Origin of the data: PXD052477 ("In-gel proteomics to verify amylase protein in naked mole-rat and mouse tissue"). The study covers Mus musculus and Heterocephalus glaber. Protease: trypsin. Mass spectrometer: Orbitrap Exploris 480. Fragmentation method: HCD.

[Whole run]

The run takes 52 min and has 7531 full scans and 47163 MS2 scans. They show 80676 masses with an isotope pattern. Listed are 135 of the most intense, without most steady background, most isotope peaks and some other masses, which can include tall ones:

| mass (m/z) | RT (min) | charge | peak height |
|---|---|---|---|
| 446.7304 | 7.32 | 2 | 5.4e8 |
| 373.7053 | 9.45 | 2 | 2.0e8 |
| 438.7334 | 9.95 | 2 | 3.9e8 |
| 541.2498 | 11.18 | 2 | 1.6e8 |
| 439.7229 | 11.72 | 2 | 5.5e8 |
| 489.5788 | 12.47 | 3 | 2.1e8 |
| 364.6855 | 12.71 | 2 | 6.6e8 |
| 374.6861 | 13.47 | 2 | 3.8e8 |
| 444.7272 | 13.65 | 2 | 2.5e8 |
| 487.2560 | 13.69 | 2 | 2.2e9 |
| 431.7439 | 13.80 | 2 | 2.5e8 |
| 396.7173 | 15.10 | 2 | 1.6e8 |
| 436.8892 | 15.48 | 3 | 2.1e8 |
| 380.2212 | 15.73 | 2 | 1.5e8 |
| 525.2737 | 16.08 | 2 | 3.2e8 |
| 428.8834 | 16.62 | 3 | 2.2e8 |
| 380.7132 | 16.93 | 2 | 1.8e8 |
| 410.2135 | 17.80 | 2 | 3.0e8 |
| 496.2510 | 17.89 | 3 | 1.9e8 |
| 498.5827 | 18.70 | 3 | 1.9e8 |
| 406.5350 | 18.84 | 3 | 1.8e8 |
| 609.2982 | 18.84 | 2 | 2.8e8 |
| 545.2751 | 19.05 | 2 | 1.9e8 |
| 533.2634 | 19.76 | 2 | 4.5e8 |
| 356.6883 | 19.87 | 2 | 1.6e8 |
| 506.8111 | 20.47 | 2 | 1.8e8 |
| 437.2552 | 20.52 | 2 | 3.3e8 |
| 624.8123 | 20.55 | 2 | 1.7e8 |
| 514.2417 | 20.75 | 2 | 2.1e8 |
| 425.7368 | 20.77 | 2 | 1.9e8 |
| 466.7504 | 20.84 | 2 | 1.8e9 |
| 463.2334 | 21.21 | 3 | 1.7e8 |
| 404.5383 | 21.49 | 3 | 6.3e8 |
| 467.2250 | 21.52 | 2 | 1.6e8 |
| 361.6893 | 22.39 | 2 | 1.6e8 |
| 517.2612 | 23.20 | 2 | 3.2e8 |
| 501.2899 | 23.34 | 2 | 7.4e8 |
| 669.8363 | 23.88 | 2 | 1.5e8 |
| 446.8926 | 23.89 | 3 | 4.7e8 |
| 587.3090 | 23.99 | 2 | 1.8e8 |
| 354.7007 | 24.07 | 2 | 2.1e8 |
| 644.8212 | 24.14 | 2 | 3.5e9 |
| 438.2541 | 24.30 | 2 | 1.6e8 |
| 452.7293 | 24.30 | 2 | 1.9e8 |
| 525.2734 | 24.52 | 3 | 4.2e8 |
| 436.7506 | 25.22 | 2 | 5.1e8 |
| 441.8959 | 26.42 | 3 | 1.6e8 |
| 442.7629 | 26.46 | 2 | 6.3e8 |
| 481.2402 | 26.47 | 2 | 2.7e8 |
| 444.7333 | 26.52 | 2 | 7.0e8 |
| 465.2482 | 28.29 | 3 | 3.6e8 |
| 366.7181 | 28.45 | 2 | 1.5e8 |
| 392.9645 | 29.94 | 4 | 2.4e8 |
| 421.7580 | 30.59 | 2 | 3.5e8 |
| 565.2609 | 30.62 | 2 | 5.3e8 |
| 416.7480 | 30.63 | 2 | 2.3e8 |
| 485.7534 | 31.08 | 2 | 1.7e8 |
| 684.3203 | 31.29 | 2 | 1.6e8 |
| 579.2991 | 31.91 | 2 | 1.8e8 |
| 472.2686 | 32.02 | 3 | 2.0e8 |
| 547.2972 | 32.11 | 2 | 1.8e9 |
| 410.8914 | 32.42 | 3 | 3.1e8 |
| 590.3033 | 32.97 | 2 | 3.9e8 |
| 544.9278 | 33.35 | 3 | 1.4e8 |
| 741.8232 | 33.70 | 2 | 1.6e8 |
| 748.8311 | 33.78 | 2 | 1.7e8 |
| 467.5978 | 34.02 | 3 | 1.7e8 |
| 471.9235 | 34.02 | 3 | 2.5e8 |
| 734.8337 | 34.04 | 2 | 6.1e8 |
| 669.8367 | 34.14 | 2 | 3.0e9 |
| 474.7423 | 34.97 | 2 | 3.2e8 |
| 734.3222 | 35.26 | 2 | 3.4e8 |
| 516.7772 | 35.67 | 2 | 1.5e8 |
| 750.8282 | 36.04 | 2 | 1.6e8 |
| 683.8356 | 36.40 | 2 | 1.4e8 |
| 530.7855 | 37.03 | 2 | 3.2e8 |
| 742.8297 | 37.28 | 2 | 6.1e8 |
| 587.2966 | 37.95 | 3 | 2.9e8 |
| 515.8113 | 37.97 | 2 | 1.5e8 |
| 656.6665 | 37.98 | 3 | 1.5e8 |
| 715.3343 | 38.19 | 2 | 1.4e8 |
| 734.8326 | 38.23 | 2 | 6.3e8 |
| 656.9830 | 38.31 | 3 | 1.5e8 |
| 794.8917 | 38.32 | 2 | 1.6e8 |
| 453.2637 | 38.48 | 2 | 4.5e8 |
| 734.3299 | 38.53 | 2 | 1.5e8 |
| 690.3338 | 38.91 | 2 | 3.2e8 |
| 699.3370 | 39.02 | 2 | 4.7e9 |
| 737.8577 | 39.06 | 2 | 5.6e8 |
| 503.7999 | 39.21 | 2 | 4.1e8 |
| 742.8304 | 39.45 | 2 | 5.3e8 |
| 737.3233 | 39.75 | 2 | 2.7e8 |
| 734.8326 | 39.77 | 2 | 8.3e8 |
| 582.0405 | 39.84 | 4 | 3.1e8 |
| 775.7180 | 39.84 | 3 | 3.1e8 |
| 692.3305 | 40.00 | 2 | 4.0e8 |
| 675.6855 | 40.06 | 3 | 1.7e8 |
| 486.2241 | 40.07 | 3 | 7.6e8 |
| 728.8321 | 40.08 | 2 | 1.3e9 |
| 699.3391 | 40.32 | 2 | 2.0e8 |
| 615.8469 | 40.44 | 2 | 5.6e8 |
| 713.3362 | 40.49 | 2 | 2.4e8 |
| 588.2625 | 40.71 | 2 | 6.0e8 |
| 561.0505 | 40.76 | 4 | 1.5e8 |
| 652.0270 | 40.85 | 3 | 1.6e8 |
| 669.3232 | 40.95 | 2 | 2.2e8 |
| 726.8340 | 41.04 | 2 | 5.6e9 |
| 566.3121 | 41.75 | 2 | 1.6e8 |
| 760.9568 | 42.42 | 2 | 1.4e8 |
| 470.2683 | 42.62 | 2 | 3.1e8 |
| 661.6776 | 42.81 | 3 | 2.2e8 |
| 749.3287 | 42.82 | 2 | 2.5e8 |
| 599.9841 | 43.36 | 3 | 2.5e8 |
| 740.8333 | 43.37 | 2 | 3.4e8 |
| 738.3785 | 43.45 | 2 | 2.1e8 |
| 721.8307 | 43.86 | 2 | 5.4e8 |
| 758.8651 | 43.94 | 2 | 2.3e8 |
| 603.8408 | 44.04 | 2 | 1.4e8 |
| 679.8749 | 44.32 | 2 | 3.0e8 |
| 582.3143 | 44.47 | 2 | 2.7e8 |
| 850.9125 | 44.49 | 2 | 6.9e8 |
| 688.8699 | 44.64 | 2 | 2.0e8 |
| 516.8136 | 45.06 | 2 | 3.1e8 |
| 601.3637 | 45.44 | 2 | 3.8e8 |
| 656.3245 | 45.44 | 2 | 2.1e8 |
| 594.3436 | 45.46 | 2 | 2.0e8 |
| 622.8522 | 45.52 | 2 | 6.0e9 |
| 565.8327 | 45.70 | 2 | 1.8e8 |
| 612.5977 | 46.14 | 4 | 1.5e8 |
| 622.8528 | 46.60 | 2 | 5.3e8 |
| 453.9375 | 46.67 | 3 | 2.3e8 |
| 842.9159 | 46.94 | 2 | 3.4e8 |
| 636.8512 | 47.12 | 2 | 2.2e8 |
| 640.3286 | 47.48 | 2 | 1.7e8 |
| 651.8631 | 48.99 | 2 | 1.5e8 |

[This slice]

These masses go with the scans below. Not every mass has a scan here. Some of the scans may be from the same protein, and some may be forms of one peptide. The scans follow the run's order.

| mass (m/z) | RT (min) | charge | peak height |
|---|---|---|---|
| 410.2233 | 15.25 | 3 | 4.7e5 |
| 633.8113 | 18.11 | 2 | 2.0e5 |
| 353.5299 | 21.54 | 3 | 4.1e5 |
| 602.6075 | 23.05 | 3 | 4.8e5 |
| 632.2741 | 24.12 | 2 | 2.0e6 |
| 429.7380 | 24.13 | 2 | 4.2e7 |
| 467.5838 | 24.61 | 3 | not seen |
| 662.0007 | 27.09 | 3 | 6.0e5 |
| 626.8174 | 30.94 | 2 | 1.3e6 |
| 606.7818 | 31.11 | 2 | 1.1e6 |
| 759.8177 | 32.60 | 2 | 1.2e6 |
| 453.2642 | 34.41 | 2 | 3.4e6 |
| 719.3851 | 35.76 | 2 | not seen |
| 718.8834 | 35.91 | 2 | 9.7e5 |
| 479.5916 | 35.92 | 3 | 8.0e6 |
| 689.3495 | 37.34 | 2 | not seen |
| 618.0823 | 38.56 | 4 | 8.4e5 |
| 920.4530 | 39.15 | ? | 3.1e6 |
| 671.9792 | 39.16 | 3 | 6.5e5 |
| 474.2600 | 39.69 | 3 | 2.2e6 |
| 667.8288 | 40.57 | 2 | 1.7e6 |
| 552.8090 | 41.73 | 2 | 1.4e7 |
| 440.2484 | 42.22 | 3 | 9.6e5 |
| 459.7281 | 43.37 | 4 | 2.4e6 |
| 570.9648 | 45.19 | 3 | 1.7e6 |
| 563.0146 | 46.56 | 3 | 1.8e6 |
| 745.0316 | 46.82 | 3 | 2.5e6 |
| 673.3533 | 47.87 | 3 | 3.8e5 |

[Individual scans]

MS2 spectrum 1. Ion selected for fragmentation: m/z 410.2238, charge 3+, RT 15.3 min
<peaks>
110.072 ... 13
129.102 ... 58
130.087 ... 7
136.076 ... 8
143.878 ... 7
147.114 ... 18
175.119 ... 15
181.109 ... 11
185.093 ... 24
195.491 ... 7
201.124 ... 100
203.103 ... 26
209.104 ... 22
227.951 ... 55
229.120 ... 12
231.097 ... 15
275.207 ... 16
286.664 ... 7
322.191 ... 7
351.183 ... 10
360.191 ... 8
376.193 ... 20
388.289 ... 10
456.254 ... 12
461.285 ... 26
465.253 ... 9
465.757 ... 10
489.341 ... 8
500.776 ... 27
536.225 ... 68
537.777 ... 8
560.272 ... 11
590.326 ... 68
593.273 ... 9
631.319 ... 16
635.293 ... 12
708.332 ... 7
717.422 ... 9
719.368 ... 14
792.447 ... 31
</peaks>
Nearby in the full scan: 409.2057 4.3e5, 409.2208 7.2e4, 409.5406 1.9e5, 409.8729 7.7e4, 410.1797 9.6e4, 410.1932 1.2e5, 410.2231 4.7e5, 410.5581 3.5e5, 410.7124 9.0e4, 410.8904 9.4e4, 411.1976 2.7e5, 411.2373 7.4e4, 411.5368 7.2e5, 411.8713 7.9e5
Peaks accounted for:
mz,ion
147.114,y1
275.207,y2
388.289,y3
489.341,y4
792.447,y7
465.253,y8^2+
500.776,y9^2+
229.120,b2
129.102,y1-18
130.087,y1-17
456.254,y8-18^2+
593.273,b6-18
201.124,a2
110.072,imm(H)
465.757,y8^2+ M+1
Candidate sequences: {"DIAHSSETLKK": 0.99}
Source protein: Proteasome assembly chaperone 1 (GW7_16265, G5AM04, Heterocephalus glaber)

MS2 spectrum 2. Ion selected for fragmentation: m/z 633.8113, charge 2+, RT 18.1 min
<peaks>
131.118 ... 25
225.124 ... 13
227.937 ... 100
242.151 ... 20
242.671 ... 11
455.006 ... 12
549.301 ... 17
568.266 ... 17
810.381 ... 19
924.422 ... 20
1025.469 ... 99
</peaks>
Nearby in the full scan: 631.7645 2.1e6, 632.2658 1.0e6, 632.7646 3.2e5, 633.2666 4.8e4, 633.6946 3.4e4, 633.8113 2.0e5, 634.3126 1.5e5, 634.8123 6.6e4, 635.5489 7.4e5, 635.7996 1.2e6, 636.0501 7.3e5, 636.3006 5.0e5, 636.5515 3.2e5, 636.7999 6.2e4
Peaks accounted for:
mz,ion
549.301,y5
810.381,y7
924.422,y8
1025.469,y9
242.151,b2
568.266,y10-18^2+
225.124,b2-17
Candidate sequences: {"LQTNC[Carbamidomethyl]TSSISR": 0.90}
Source protein: Transmembrane protein 120A isoform X1 (Tmem120a, A0AAX6SQ29, Heterocephalus glaber)

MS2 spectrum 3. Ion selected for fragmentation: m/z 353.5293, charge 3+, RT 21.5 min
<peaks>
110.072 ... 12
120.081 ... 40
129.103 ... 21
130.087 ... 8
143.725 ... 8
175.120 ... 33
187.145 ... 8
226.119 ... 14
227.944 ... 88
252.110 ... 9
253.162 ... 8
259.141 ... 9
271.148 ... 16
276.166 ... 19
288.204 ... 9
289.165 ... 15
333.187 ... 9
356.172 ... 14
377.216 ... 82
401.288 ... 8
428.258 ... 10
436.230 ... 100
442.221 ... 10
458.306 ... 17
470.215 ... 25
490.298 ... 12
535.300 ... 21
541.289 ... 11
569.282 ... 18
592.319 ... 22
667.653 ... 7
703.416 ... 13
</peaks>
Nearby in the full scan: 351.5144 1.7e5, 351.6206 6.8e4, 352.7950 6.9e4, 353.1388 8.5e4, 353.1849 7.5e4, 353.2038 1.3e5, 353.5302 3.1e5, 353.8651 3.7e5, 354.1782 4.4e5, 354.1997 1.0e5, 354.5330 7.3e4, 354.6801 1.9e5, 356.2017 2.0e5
Peaks accounted for:
mz,ion
175.120,y1
276.166,y2
377.216,y3
490.298,y4
703.416,y6
356.172,b3
470.215,b4
569.282,b5
259.141,y2-17
442.221,a4
541.289,a5
110.072,imm(H)
120.081,imm(F)
Candidate sequences: {"FAHNVITTR": 0.99}
Source protein: Inter-alpha-trypsin inhibitor heavy chain H3 (Itih3, A0AAX6Q430, Heterocephalus glaber)

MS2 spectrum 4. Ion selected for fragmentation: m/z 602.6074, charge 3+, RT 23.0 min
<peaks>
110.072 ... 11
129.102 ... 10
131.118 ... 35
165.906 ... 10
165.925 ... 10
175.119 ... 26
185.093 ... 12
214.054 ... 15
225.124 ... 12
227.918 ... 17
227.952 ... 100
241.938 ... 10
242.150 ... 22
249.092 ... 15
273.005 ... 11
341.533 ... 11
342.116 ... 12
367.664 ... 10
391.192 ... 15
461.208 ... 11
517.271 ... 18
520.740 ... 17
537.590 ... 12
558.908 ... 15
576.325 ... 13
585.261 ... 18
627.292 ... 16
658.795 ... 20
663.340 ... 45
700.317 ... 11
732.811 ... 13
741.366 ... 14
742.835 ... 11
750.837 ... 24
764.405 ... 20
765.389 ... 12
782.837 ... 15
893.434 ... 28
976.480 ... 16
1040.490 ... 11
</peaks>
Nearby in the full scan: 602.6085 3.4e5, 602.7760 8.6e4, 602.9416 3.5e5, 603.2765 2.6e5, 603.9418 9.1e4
Peaks accounted for:
mz,ion
175.119,y1
391.192,y3
663.340,y6
893.434,y8
520.740,y9^2+
585.261,y10^2+
658.795,y11^2+
782.837,y13^2+
242.150,b2
750.837,y13-64^2+
225.124,b2-17
Candidate sequences: {"LQTM[Oxidation]FEM[Oxidation]ETSGKTDR": 0.99}
Source protein: Mitochondrial ornithine transporter 1 (SLC25A15, A0A0P6JGL2, Heterocephalus glaber)

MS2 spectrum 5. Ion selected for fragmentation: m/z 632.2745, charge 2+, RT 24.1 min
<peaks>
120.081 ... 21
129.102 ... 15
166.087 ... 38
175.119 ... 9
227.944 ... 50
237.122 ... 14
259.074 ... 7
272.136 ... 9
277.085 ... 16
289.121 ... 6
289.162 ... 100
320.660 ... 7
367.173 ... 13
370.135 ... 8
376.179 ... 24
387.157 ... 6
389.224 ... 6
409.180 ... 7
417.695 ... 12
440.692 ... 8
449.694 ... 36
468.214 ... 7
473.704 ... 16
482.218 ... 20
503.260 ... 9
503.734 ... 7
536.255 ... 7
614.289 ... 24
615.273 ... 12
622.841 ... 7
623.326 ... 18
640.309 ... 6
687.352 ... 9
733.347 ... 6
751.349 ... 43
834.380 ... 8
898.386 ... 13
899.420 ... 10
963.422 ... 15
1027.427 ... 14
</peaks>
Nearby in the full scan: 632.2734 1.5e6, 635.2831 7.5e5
Peaks accounted for:
mz,ion
166.087,y1
237.122,y2
536.255,b4
751.349,b6
376.179,b6^2+
898.386,b7
449.694,b7^2+
1027.427,b8
733.347,b6-18
367.173,b6-18^2+
440.692,b7-18^2+
120.081,imm(F)
Candidate sequences: {"KLMM[Dioxidation]SQM[Oxidation]EAF": 0.45, "KLM[Dioxidation]MSQM[Oxidation]EAF": 0.40}
Same sequence; the site is what is uncertain.
Source protein: Mitochondrial ornithine transporter 1 (SLC25A15, A0A0P6JGL2, Heterocephalus glaber)

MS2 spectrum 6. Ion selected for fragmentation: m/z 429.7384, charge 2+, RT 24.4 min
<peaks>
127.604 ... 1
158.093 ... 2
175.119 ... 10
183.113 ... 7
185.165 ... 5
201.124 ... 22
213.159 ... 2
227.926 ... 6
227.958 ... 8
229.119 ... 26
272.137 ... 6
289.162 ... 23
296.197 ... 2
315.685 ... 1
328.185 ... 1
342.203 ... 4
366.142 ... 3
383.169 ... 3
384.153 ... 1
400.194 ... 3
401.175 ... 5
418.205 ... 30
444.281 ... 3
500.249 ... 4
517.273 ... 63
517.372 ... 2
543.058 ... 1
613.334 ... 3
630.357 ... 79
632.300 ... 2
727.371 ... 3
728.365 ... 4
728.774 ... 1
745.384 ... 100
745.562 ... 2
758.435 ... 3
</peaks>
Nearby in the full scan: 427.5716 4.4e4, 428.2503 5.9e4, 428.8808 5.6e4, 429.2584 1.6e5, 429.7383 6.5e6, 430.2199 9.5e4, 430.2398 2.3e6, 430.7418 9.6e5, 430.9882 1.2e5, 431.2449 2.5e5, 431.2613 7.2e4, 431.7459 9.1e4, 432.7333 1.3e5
Peaks accounted for:
mz,ion
175.119,y1
289.162,y2
418.205,y3
517.273,y4
630.357,y5
315.685,y5^2+
745.384,y6
229.119,b2
342.203,b3
158.093,y1-17
272.137,y2-17
400.194,y3-18
401.175,y3-17
500.249,y4-17
613.334,y5-17
727.371,y6-18
201.124,a2
185.165,int IV-28
213.159,int IV
328.185,int DIV
Candidate sequences: {"IDIVENR": 0.99}
Source protein: Argininosuccinate synthase (GW7_16540, G5AMV5, Heterocephalus glaber)

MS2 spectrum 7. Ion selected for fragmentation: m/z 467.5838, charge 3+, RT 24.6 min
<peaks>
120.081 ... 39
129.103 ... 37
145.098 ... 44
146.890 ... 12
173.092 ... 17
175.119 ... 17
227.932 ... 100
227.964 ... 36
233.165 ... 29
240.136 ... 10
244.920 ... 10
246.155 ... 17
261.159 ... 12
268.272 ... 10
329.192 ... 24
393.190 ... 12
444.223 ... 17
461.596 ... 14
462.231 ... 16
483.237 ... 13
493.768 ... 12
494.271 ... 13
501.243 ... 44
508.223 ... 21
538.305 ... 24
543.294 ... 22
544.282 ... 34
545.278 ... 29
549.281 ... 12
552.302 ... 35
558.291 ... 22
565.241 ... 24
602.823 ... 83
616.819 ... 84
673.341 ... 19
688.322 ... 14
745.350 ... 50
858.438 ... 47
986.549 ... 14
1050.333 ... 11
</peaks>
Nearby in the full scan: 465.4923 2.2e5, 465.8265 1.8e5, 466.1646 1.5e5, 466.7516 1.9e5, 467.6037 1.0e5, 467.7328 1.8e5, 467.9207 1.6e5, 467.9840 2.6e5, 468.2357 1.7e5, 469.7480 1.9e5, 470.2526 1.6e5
Peaks accounted for:
mz,ion
175.119,y1
462.231,y4
688.322,y6
745.350,y7
858.438,y8
493.768,y9^2+
558.291,y10^2+
173.092,b2
444.223,y4-18
549.281,y10-18^2+
145.098,a2
494.271,y9^2+ M+1
Candidate sequences: {"TAIEKLGPEEASR": 0.99}
Source protein: NADPH:adrenodoxin oxidoreductase, mitochondrial (GW7_04494, G5BNE0, Heterocephalus glaber)

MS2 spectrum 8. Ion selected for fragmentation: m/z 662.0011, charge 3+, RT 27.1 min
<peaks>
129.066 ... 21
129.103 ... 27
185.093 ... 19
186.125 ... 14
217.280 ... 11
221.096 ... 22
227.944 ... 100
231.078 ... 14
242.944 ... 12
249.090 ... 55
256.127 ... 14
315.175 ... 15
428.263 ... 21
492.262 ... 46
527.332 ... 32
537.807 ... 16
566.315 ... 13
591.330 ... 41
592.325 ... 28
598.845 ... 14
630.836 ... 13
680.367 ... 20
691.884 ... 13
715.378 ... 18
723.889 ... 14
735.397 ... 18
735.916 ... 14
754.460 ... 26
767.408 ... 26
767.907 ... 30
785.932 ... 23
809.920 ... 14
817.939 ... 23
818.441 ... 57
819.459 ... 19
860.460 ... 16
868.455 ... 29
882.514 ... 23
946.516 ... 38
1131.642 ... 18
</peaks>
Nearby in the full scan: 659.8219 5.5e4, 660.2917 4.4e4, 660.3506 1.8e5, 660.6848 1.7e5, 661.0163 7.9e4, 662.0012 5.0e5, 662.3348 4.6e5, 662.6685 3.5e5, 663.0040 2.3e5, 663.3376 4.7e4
Peaks accounted for:
mz,ion
492.262,y4
591.330,y5
818.441,y7
946.516,y8
537.807,y9^2+
1131.642,y10
566.315,y10^2+
630.836,y11^2+
680.367,y12^2+
723.889,y13^2+
767.408,y14^2+
817.939,y15^2+
868.455,y16^2+
249.090,b2
315.175,y3-64
428.263,y4-64
527.332,y5-64
754.460,y7-64
882.514,y8-64
598.845,y11-64^2+
715.378,y13-17^2+
785.932,y15-64^2+
185.093,b2-64
231.078,b2-18
221.096,a2
186.125,int GK
767.907,y14^2+ M+1
Candidate sequences: {"M[Oxidation]TTTSSVEGKQNLVIM[Oxidation]GR": 0.99}
Source protein: Dihydrofolate reductase (DHFR, A0A0P6JW70, Heterocephalus glaber)

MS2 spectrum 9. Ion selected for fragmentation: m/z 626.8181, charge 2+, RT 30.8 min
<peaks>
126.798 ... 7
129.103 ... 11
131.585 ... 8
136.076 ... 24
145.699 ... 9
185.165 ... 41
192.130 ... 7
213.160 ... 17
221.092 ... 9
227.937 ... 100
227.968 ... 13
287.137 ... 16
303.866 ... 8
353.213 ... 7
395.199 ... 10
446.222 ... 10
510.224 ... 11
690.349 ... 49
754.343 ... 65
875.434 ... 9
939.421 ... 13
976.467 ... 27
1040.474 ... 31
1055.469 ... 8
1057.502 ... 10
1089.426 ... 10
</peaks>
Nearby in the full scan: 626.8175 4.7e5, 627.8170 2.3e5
Peaks accounted for:
mz,ion
395.199,y3
510.224,y4
754.343,y6
939.421,y8
1040.474,y9
213.160,b2
129.103,y1-18
446.222,y4-64
690.349,y6-64
185.165,a2
287.137,int TGQ
Candidate sequences: {"VLTGQPFDTM[Oxidation]K": 0.99}
Source protein: Mitochondrial ornithine transporter 1 (SLC25A15, A0A0P6JGL2, Heterocephalus glaber)

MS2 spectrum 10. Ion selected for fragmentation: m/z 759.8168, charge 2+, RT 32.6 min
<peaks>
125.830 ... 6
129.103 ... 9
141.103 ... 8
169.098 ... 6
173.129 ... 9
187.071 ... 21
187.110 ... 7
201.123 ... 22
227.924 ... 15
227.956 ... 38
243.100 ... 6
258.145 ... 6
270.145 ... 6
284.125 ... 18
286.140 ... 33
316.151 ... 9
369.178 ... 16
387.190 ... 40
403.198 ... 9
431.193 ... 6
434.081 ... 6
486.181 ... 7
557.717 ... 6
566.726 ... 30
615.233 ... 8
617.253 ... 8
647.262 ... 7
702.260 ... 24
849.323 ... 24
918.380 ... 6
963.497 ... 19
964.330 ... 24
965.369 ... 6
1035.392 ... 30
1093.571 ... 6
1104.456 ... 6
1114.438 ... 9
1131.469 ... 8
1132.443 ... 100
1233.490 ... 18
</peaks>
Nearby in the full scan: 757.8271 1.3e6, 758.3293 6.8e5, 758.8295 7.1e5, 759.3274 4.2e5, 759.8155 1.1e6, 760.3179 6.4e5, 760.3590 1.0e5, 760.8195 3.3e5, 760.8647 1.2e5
Peaks accounted for: no assignments
Candidate sequences: unassigned

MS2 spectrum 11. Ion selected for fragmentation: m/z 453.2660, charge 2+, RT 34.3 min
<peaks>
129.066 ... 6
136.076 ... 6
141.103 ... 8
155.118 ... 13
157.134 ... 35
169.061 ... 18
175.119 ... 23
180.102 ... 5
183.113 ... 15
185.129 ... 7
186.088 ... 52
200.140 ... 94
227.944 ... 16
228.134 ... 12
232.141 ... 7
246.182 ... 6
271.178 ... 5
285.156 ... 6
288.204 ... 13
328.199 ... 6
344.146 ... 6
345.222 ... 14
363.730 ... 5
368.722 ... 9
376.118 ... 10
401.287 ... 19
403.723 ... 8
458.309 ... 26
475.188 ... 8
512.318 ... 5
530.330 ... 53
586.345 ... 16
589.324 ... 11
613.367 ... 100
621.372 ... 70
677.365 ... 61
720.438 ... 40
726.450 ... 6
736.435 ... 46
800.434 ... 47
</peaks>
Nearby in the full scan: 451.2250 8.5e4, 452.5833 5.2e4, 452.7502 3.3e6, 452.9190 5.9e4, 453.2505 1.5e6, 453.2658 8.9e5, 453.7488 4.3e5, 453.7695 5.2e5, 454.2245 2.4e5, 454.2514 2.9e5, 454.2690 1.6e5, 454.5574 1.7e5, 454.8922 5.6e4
Peaks accounted for:
mz,ion
175.119,y1
232.141,y2
345.222,y3
458.309,y4
621.372,y5
720.438,y6
186.088,b2
285.156,b3
328.199,y3-17
169.061,b2-17
136.076,imm(Y)
Candidate sequences: {"GQVYILGR": 0.99}
Source protein: Argininosuccinate synthase (GW7_16540, G5AMV5, Heterocephalus glaber)

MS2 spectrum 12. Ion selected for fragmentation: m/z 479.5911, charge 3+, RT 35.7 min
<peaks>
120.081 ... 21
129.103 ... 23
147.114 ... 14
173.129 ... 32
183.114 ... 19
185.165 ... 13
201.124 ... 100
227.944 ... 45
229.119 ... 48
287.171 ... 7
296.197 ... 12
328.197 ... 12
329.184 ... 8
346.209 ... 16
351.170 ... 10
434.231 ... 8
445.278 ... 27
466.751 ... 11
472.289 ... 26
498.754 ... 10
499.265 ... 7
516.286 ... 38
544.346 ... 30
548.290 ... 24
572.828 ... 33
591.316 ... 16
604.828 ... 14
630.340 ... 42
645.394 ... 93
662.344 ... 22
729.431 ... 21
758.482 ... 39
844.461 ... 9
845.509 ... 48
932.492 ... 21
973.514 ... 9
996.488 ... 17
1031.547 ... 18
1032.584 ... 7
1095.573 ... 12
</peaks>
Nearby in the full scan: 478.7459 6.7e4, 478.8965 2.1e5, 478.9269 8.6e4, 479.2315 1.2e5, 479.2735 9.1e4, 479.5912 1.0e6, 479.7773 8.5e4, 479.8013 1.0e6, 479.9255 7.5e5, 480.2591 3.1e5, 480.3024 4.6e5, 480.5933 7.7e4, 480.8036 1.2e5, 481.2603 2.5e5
Compared with scan 6, the neutral mass is about 578.29 Da heavier. Shared peaks include scan 6's b2. Shifted by that mass, divided by the ion's charge: scan 6's y3 to 996.488 (y8 here), y4 to 1095.573 (y9 here), y5^2+ to 604.828 (y10^2+ here).
Peaks accounted for:
mz,ion
147.114,y1
351.170,y3
434.231,y7^2+
996.488,y8
498.754,y8^2+
1095.573,y9
548.290,y9^2+
604.828,y10^2+
662.344,y11^2+
229.119,b2
129.103,y1-18
287.171,y3-64
466.751,y8-64^2+
516.286,y9-64^2+
572.828,y10-64^2+
630.340,y11-64^2+
201.124,a2
499.265,int VENR
120.081,imm(F)
Candidate sequences: {"IDIVENRFVGM[Oxidation]K": 0.99}
Source protein: Argininosuccinate synthase (GW7_16540, G5AMV5, Heterocephalus glaber)
Apparently also in the isolation window: LSITVVQAK (2+), giving y3 346.209, y4 445.278, y5 544.346, y6 645.394, y7 758.482, y8 845.509

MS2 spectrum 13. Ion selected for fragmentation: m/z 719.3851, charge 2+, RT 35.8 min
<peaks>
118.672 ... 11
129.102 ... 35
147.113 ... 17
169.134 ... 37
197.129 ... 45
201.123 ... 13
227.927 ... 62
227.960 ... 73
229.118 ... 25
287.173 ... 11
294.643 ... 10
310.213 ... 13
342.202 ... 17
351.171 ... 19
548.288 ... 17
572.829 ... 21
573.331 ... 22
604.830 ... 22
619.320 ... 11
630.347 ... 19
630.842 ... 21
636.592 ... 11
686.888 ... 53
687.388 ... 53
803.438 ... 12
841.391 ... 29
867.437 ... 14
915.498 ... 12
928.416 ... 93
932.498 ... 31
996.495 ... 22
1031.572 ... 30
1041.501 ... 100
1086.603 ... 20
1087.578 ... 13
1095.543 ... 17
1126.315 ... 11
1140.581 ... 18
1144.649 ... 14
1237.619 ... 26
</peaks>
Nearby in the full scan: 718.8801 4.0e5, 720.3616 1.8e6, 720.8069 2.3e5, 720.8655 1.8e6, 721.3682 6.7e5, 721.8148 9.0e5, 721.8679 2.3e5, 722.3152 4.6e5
Peaks accounted for:
mz,ion
147.113,y1
351.171,y3
867.437,y7
996.495,y8
1095.543,y9
548.288,y9^2+
604.830,y10^2+
229.118,b2
342.202,b3
1086.603,b9
129.102,y1-18
287.173,y3-64
932.498,y8-64
1031.572,y9-64
1144.649,y10-64
572.829,y10-64^2+
201.123,a2
686.888,prec-64^2+
573.331,y10-64^2+ M+1
687.388,prec-64^2+ M+1
Candidate sequences: {"IDIVENRFVGM[Oxidation]K as its M+1 isotope": 0.99}
Source protein: Argininosuccinate synthase (GW7_16540, G5AMV5, Heterocephalus glaber)

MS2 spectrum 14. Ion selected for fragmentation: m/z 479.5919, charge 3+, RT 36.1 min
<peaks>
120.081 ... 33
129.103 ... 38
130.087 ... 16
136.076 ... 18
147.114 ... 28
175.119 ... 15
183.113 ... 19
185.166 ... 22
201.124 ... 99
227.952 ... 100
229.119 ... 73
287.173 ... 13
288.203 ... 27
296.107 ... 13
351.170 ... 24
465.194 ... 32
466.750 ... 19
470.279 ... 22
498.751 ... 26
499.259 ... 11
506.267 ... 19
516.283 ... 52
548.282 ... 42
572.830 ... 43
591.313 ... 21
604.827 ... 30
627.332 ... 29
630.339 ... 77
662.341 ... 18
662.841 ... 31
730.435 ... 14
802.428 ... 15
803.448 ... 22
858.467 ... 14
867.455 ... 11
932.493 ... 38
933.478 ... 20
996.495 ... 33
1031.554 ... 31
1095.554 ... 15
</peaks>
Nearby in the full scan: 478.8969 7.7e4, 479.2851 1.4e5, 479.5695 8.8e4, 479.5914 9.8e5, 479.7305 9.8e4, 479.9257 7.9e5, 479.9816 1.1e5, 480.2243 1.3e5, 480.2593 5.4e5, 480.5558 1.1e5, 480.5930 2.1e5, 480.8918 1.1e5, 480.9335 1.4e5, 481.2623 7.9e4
The same precursor as scan 12 and at about the same time. Shared peaks include that scan's y1, y3, y8, y8^2+, y9, y9^2+, y10^2+ and y11^2+.
Peaks accounted for:
mz,ion
147.114,y1
351.170,y3
867.455,y7
996.495,y8
498.751,y8^2+
1095.554,y9
548.282,y9^2+
604.827,y10^2+
662.341,y11^2+
229.119,b2
129.103,y1-18
130.087,y1-17
287.173,y3-64
803.448,y7-64
932.493,y8-64
466.750,y8-64^2+
516.283,y9-64^2+
572.830,y10-64^2+
630.339,y11-64^2+
201.124,a2
499.259,int VENR
120.081,imm(F)
Candidate sequences: {"IDIVENRFVGM[Oxidation]K": 0.99}
Source protein: Argininosuccinate synthase (GW7_16540, G5AMV5, Heterocephalus glaber)

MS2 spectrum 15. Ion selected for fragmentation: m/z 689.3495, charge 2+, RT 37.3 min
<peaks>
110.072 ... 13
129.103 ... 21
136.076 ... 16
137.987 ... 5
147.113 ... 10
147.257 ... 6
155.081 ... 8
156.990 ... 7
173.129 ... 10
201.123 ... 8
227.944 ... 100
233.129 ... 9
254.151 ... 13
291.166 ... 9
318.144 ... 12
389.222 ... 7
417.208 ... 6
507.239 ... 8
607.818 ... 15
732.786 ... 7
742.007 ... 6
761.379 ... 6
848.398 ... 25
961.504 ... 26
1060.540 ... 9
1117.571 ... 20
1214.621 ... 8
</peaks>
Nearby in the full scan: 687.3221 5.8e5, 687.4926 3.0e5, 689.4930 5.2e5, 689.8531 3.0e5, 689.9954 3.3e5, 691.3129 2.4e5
Peaks accounted for:
mz,ion
147.113,y1
761.379,y6
848.398,y7
1060.540,y9
1117.571,y10
1214.621,y11
607.818,y11^2+
318.144,b3
417.208,b4
129.103,y1-18
233.129,a2
254.151,int PGV
136.076,imm(Y)
Candidate sequences: {"YPGVLSEVQEEK": 0.99}
Source protein: Dihydrofolate reductase (DHFR, A0A0P6JW70, Heterocephalus glaber)

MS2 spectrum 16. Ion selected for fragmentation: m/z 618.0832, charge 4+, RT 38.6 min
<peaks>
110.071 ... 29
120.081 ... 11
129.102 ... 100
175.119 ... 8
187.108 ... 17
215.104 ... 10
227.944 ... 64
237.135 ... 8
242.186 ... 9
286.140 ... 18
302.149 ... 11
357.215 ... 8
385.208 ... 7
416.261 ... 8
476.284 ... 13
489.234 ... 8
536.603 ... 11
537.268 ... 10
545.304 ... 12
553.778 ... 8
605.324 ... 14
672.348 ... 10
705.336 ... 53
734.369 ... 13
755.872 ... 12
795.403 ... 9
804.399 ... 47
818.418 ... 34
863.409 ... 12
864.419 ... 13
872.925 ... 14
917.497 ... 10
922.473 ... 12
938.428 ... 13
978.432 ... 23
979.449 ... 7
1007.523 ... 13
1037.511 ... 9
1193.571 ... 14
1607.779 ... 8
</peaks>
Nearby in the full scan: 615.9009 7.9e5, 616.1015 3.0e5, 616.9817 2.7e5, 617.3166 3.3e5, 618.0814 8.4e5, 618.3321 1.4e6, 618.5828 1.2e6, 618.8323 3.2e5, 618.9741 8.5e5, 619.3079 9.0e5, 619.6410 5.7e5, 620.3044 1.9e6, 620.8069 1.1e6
Peaks accounted for:
mz,ion
175.119,y1
476.284,y4
605.324,y5
734.369,y6
863.409,y7
978.432,y8
553.778,y9^2+
1193.571,y10
755.872,y13^2+
1607.779,y14
804.399,y14^2+
536.603,y14^3+
872.925,y15^2+
922.473,y16^2+
1007.523,y18^2+
242.186,b2
357.215,b3
795.403,y14-18^2+
864.419,y15-17^2+
187.108,int DV-28
215.104,int DV
237.135,int VH
286.140,int DVA
302.149,int PGF
385.208,int DVAV
110.071,imm(H)
120.081,imm(F)
Candidate sequences: {"LKDVAVVHPGFLSKDEEETLSR": 0.99}
Source protein: Alpha-ketoglutarate-dependent dioxygenase alkB homolog 7, mitochondrial (Alkbh7, A0AAX6Q2P7, Heterocephalus glaber)

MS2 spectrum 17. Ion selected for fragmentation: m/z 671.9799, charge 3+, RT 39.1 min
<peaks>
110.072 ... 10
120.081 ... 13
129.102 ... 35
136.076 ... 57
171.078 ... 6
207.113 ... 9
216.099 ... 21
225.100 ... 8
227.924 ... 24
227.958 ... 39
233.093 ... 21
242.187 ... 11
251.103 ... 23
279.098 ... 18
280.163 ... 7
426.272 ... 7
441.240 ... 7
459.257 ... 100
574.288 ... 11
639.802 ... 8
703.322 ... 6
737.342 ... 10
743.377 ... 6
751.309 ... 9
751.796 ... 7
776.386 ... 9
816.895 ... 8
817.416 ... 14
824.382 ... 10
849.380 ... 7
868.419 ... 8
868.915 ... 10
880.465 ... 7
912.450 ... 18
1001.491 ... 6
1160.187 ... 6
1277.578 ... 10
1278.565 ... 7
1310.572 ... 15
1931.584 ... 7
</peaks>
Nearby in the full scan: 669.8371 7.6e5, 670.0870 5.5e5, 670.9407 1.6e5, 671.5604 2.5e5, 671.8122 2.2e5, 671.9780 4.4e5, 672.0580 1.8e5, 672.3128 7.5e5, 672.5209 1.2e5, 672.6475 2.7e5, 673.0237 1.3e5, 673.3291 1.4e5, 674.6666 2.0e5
Peaks accounted for: no assignments
Candidate sequences: no confident match

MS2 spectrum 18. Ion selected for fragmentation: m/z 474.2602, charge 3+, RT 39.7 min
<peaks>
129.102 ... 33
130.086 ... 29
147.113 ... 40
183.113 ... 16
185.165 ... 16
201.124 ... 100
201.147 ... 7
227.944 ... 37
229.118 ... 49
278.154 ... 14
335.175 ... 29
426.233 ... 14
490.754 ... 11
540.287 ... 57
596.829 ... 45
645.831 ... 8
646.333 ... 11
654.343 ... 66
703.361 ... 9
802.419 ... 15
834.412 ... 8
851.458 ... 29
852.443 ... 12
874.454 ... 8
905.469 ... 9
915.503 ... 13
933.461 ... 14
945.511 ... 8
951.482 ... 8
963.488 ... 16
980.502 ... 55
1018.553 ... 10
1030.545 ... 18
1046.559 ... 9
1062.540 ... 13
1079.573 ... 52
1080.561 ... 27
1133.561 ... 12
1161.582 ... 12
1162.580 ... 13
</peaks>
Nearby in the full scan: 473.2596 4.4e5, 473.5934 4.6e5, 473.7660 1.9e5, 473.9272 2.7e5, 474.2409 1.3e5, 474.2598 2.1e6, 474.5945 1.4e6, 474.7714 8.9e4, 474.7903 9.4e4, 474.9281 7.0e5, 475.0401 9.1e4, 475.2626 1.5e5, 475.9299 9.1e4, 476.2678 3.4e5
Relative to scan 12, this peptide measures about 15.99 Da lighter. Shared peaks include scan 12's b2 and y1. Moved by the same mass, divided by the ion's charge: scan 12's y3 to 335.175, y7^2+ to 426.233, y8 to 980.502, y8^2+ to 490.754, y9 to 1079.573.
Peaks accounted for:
mz,ion
147.113,y1
278.154,y2
335.175,y3
851.458,y7
426.233,y7^2+
980.502,y8
490.754,y8^2+
1079.573,y9
540.287,y9^2+
596.829,y10^2+
654.343,y11^2+
229.118,b2
129.102,y1-18
130.086,y1-17
1062.540,y9-17
645.831,y11-17^2+
201.124,a2
646.333,y11-17^2+ M+1
Candidate sequences: {"IDIVENRFVGMK": 0.99}
Source protein: Argininosuccinate synthase (GW7_16540, G5AMV5, Heterocephalus glaber)

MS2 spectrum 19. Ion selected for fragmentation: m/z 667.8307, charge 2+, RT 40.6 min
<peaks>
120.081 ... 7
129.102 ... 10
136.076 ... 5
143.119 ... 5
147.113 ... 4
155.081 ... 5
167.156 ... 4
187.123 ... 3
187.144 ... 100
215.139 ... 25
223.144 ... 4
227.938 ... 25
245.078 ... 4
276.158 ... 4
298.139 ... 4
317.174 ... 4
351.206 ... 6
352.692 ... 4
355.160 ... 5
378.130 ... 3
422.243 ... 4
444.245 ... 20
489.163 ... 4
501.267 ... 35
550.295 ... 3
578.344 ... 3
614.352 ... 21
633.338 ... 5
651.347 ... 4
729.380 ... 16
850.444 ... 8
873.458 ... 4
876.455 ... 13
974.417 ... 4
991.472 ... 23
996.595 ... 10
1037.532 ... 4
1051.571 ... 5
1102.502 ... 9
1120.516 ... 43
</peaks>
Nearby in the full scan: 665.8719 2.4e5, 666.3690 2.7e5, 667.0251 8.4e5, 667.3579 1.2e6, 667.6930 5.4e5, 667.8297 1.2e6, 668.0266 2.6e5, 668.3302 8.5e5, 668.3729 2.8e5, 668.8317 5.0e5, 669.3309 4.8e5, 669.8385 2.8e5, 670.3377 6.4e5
Peaks accounted for:
mz,ion
147.113,y1
276.158,y2
444.245,y4
501.267,y5
614.352,y6
729.380,y7
876.455,y8
991.472,y9
1120.516,y10
215.139,b2
129.102,y1-18
1102.502,y10-18
187.144,a2
155.081,int GP
245.078,int ED
298.139,int PAE
355.160,int GPAE
378.130,int DFD
120.081,imm(F)
Candidate sequences: {"TLEDFDLGPAEK": 0.99}
Source protein: Citramalyl-CoA lyase, mitochondrial (Clybl, G5B1U3, Heterocephalus glaber)

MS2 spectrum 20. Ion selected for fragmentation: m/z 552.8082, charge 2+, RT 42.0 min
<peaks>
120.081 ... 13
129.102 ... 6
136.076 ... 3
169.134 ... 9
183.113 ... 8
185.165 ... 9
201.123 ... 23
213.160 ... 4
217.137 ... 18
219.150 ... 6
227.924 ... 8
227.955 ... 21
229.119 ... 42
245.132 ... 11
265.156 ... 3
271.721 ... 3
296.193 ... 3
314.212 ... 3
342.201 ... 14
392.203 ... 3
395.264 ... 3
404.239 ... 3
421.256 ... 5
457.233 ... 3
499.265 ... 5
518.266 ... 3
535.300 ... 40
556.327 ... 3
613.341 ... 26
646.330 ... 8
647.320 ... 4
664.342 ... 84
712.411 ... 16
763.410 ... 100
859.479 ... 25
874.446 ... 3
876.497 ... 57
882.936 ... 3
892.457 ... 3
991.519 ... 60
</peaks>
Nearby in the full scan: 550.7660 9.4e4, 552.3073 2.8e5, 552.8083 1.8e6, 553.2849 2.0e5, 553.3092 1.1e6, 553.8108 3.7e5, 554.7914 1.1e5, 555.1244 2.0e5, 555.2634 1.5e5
Compared with scan 6, this peptide measures about 246.14 Da heavier. Recurring here: scan 6's b2 and b3. Moved by the same mass: scan 6's y1 to 421.256 (y3 here), y2 to 535.300 (y4 here), y3 to 664.342 (y5 here), y4 to 763.410 (y6 here), y5 to 876.497 (y7 here).
Peaks accounted for:
mz,ion
265.156,y2
421.256,y3
535.300,y4
664.342,y5
763.410,y6
876.497,y7
991.519,y8
229.119,b2
342.201,b3
646.330,y5-18
647.320,y5-17
201.123,a2
185.165,int IV-28
213.160,int IV
457.233,int DIVE
499.265,int VENR
120.081,imm(F)
Candidate sequences: {"IDIVENRFV": 0.99}
Source protein: Argininosuccinate synthase (GW7_16540, G5AMV5, Heterocephalus glaber)

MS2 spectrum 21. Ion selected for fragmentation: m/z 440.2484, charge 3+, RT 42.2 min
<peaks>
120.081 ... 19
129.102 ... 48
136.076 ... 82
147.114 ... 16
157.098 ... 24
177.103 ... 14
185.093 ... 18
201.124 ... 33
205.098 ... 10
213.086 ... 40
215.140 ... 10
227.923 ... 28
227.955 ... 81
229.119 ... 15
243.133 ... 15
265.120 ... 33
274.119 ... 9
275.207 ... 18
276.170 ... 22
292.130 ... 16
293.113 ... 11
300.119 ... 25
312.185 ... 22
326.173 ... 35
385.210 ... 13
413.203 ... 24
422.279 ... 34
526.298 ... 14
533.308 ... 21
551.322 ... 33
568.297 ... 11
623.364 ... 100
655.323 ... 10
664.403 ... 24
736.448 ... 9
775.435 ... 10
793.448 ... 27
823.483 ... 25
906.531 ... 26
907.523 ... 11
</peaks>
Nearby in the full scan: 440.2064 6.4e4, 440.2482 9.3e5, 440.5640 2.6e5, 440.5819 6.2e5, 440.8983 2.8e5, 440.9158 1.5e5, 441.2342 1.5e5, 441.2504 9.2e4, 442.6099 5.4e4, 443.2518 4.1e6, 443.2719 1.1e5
Peaks accounted for:
mz,ion
147.114,y1
275.207,y2
422.279,y3
551.322,y4
664.403,y5
793.448,y6
906.531,y7
185.093,b2
300.119,b3
413.203,b4
526.298,b5
655.323,b6
129.102,y1-18
533.308,y4-18
775.435,y6-18
157.098,a2
385.210,a4
326.173,int PDI
568.297,int PDILE
120.081,imm(F)
Candidate sequences: {"SPDILEIEFKK": 0.99}
Source protein: Argininosuccinate synthase (GW7_16540, G5AMV5, Heterocephalus glaber)

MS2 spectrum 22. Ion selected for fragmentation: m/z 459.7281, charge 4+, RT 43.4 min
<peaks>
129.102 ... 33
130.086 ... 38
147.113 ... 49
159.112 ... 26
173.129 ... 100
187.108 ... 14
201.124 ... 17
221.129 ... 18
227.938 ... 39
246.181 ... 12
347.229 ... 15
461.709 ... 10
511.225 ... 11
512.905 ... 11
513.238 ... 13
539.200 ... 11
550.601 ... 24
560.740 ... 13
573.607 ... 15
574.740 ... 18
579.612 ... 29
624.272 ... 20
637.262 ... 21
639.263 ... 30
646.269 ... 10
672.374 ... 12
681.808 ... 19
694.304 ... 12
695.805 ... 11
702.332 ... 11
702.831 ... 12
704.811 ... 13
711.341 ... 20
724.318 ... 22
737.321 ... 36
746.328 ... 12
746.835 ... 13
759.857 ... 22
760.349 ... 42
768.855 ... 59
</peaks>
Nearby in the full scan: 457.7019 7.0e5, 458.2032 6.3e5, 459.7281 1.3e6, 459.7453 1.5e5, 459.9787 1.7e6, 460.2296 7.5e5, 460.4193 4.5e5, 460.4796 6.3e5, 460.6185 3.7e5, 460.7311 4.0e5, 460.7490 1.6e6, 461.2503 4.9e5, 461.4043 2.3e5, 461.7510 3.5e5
Peaks accounted for: no assignments
Candidate sequences: not identified

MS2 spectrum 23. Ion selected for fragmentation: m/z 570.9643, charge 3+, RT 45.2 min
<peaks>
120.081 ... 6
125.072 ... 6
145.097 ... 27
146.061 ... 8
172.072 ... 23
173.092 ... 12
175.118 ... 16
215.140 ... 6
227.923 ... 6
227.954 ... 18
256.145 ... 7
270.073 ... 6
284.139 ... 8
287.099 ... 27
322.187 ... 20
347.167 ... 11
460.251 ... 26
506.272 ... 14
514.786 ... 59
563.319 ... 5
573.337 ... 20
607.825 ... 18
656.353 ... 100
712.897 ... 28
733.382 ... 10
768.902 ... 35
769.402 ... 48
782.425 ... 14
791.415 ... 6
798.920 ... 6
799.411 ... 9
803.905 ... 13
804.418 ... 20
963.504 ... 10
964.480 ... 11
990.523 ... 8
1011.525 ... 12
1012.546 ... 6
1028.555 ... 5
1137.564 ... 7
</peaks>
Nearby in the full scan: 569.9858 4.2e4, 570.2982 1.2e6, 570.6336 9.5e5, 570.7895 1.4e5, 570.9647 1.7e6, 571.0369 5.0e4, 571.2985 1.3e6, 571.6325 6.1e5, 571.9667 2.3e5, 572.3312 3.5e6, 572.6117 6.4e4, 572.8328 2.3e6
Peaks accounted for:
mz,ion
175.118,y1
322.187,y2
1028.555,y8
514.786,y8^2+
607.825,y9^2+
656.353,y10^2+
712.897,y11^2+
798.920,y13^2+
172.072,b2
287.099,b3
1011.525,y8-17
506.272,y8-17^2+
270.073,b3-17
256.145,int PW-28
284.139,int PW
120.081,imm(F)
Candidate sequences: {"NGDLPWPPLRNEFR": 0.99}
Source protein: Dihydrofolate reductase (DHFR, A0A0P6JW70, Heterocephalus glaber)

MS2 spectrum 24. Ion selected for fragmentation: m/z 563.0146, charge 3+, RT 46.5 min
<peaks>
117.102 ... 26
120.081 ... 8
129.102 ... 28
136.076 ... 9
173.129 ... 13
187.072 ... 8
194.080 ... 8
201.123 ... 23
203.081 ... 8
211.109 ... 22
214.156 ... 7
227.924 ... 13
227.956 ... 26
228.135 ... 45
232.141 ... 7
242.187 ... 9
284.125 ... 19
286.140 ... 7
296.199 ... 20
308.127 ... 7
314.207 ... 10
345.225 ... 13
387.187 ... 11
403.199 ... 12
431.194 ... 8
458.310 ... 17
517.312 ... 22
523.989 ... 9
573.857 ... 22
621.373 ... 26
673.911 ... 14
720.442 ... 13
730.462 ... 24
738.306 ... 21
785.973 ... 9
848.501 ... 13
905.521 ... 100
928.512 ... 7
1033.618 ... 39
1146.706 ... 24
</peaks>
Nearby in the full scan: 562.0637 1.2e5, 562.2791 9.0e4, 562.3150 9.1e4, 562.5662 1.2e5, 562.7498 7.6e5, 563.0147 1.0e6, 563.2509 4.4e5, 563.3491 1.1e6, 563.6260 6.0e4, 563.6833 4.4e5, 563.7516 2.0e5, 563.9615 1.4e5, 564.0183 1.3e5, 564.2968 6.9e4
Against scan 11, this peptide measures about 781.50 Da heavier. The peaks in common include scan 11's y2, y3, y4, y5 and y6.
Peaks accounted for:
mz,ion
232.141,y2
345.225,y3
458.310,y4
621.373,y5
720.442,y6
848.501,y7
905.521,y8
1033.618,y9
517.312,y9^2+
1146.706,y10
573.857,y10^2+
673.911,y12^2+
730.462,y13^2+
228.135,b2
785.973,y14-17^2+
211.109,b2-17
173.129,int LS-28
201.123,int LS
242.187,int LK
296.199,int LSI-18
314.207,int LSI
136.076,imm(Y)
Candidate sequences: {"VQLSILKGQVYILGR": 0.99}
Source protein: Argininosuccinate synthase (GW7_16540, G5AMV5, Heterocephalus glaber)

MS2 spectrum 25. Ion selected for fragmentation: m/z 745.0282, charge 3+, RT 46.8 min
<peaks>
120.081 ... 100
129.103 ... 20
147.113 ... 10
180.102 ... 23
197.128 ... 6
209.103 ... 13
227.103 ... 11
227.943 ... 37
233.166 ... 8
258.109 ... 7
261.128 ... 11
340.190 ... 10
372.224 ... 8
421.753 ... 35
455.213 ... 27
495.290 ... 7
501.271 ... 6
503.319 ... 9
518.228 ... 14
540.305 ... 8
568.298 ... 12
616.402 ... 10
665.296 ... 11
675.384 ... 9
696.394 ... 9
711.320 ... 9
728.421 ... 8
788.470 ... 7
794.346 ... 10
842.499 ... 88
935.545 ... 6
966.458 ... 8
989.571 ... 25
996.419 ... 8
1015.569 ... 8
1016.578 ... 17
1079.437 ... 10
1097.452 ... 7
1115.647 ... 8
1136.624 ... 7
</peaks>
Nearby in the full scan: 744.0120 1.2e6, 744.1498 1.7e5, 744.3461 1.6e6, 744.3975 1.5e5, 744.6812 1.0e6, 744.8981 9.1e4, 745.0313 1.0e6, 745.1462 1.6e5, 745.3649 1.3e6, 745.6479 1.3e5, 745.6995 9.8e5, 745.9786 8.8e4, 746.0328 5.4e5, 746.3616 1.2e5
Peaks accounted for:
mz,ion
147.113,y1
503.319,y4
616.402,y5
842.499,y7
421.753,y7^2+
989.571,y8
495.290,y8^2+
1136.624,y9
261.128,b2
518.228,b4
665.296,b5
794.346,b6
1097.452,b9
129.103,y1-18
728.421,y6-17
197.128,b2-64
1079.437,b9-18
227.103,int PE
258.109,int QE
340.190,int PEI
455.213,int PEID
568.298,int PEIDL
696.394,int PEIDLK
120.081,imm(F)
Candidate sequences: {"IM[Oxidation]QEFESDTFFPEIDLKK": 0.99}
Source protein: Dihydrofolate reductase (DHFR, A0A0P6JW70, Heterocephalus glaber)

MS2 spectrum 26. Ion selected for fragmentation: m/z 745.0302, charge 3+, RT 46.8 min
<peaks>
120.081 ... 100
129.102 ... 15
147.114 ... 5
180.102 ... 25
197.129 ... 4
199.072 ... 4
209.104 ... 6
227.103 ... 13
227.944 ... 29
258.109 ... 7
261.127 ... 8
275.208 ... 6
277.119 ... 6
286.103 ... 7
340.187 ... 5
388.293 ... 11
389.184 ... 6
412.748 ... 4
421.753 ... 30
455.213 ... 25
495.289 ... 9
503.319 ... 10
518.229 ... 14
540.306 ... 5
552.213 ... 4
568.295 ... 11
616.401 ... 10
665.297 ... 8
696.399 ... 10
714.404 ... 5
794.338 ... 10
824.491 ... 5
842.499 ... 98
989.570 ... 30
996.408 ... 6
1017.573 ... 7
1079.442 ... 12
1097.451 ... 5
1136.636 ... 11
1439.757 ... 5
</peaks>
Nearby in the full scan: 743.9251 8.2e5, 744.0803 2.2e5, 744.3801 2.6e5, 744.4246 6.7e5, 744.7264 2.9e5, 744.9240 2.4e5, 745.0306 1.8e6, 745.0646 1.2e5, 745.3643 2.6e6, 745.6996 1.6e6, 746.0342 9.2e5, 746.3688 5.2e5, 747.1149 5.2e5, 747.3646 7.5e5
The same precursor as scan 25 and at about the same time. Shared peaks include that scan's y1, y4, y5, y7, y7^2+, y8, y8^2+ and y9.
Peaks accounted for:
mz,ion
147.114,y1
275.208,y2
388.293,y3
503.319,y4
616.401,y5
842.499,y7
421.753,y7^2+
989.570,y8
495.289,y8^2+
1136.636,y9
1439.757,y12
261.127,b2
389.184,b3
518.229,b4
665.297,b5
794.338,b6
996.408,b8
1097.451,b9
129.102,y1-18
824.491,y7-18
412.748,y7-18^2+
197.129,b2-64
1079.442,b9-18
227.103,int PE
258.109,int QE
277.119,int EF
340.187,int PEI
455.213,int PEID
552.213,int M[Oxidation]QEF
568.295,int PEIDL
120.081,imm(F)
Candidate sequences: {"IM[Oxidation]QEFESDTFFPEIDLKK": 0.99}
Source protein: Dihydrofolate reductase (DHFR, A0A0P6JW70, Heterocephalus glaber)

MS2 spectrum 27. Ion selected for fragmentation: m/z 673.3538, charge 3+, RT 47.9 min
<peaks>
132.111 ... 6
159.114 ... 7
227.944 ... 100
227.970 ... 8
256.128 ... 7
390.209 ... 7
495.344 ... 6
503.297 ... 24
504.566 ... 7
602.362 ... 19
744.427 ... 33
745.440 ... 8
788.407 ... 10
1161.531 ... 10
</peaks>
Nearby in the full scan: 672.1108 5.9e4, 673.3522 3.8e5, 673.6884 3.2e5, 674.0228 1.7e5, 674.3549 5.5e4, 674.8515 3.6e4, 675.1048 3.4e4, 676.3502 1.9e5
Peaks accounted for:
mz,ion
390.209,y3
503.297,y4
602.362,y5
744.427,y7
788.407,b9
1161.531,b12
256.128,b3-18
159.114,a2
Candidate sequences: {"VSSVSSGLAEEDLAAVLQSR": 0.90}
Source protein: Citramalyl-CoA lyase, mitochondrial (Clybl, G5B1U3, Heterocephalus glaber)

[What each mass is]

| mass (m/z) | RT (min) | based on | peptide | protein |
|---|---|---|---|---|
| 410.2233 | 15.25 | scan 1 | DIAHSSETLKK | Proteasome assembly chaperone 1 (G5AM04) |
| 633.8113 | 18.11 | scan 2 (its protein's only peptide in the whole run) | LQTNC[Carbamidomethyl]TSSISR | Tmem120a (rests on one peptide) |
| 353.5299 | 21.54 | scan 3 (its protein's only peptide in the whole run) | FAHNVITTR | Itih3 (rests on one peptide) |
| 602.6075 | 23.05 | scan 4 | LQTM[Oxidation]FEM[Oxidation]ETSGKTDR | SLC25A15 |
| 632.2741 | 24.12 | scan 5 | KLMM[Dioxidation]SQM[Oxidation]EAF (site uncertain) | SLC25A15 |
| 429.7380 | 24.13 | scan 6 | IDIVENR | Argininosuccinate synthase (G5AMV5) |
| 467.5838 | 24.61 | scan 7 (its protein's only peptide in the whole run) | TAIEKLGPEEASR | NADPH:adrenodoxin oxidoreductase, mitochondrial (G5BNE0) (rests on one peptide) |
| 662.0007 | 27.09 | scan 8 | M[Oxidation]TTTSSVEGKQNLVIM[Oxidation]GR | DHFR |
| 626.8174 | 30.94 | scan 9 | VLTGQPFDTM[Oxidation]K | SLC25A15 |
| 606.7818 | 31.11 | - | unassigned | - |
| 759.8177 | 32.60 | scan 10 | unassigned | - |
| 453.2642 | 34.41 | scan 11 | GQVYILGR | Argininosuccinate synthase (G5AMV5) |
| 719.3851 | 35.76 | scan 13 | IDIVENRFVGM[Oxidation]K as its M+1 isotope | Argininosuccinate synthase (G5AMV5) |
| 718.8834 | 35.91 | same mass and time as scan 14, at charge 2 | IDIVENRFVGM[Oxidation]K | Argininosuccinate synthase (G5AMV5) |
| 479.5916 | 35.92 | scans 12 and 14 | IDIVENRFVGM[Oxidation]K | Argininosuccinate synthase (G5AMV5) |
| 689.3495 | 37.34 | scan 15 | YPGVLSEVQEEK | DHFR |
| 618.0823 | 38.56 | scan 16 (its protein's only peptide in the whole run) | LKDVAVVHPGFLSKDEEETLSR | Alkbh7 (rests on one peptide) |
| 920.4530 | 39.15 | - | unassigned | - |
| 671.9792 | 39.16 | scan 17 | unassigned | - |
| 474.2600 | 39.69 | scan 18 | IDIVENRFVGMK | Argininosuccinate synthase (G5AMV5) |
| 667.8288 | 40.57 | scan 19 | TLEDFDLGPAEK | Clybl |
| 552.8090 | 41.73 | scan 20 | IDIVENRFV | Argininosuccinate synthase (G5AMV5) |
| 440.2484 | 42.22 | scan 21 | SPDILEIEFKK | Argininosuccinate synthase (G5AMV5) |
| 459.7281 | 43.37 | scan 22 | unassigned | - |
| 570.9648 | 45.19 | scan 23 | NGDLPWPPLRNEFR | DHFR |
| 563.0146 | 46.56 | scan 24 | VQLSILKGQVYILGR | Argininosuccinate synthase (G5AMV5) |
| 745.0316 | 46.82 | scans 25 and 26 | IM[Oxidation]QEFESDTFFPEIDLKK | DHFR |
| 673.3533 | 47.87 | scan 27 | VSSVSSGLAEEDLAAVLQSR | Clybl |

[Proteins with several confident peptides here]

- Scans 4, 5 and 9: 3 peptides of Mitochondrial ornithine transporter 1 (SLC25A15, A0A0P6JGL2, Heterocephalus glaber). These scans cover residues 24-34, 134-148 and 292-301 of its 301 residues.
- Scans 6, 11, 12, 13, 14, 18, 20, 21 and 24: 6 peptides of Argininosuccinate synthase (GW7_16540, G5AMV5, Heterocephalus glaber). These scans cover residues 269-279, 341-352 and 424-438 of its 490 residues.
- Scans 8, 15, 23, 25 and 26: 4 peptides of Dihydrofolate reductase (DHFR, A0A0P6JW70, Heterocephalus glaber). These scans cover residues 20-33, 38-55, 139-156 and 163-174 of its 187 residues.
- Scans 19 and 27: 2 peptides of Citramalyl-CoA lyase, mitochondrial (Clybl, G5B1U3, Heterocephalus glaber). These scans cover residues 92-103 and 107-126 of its 339 residues.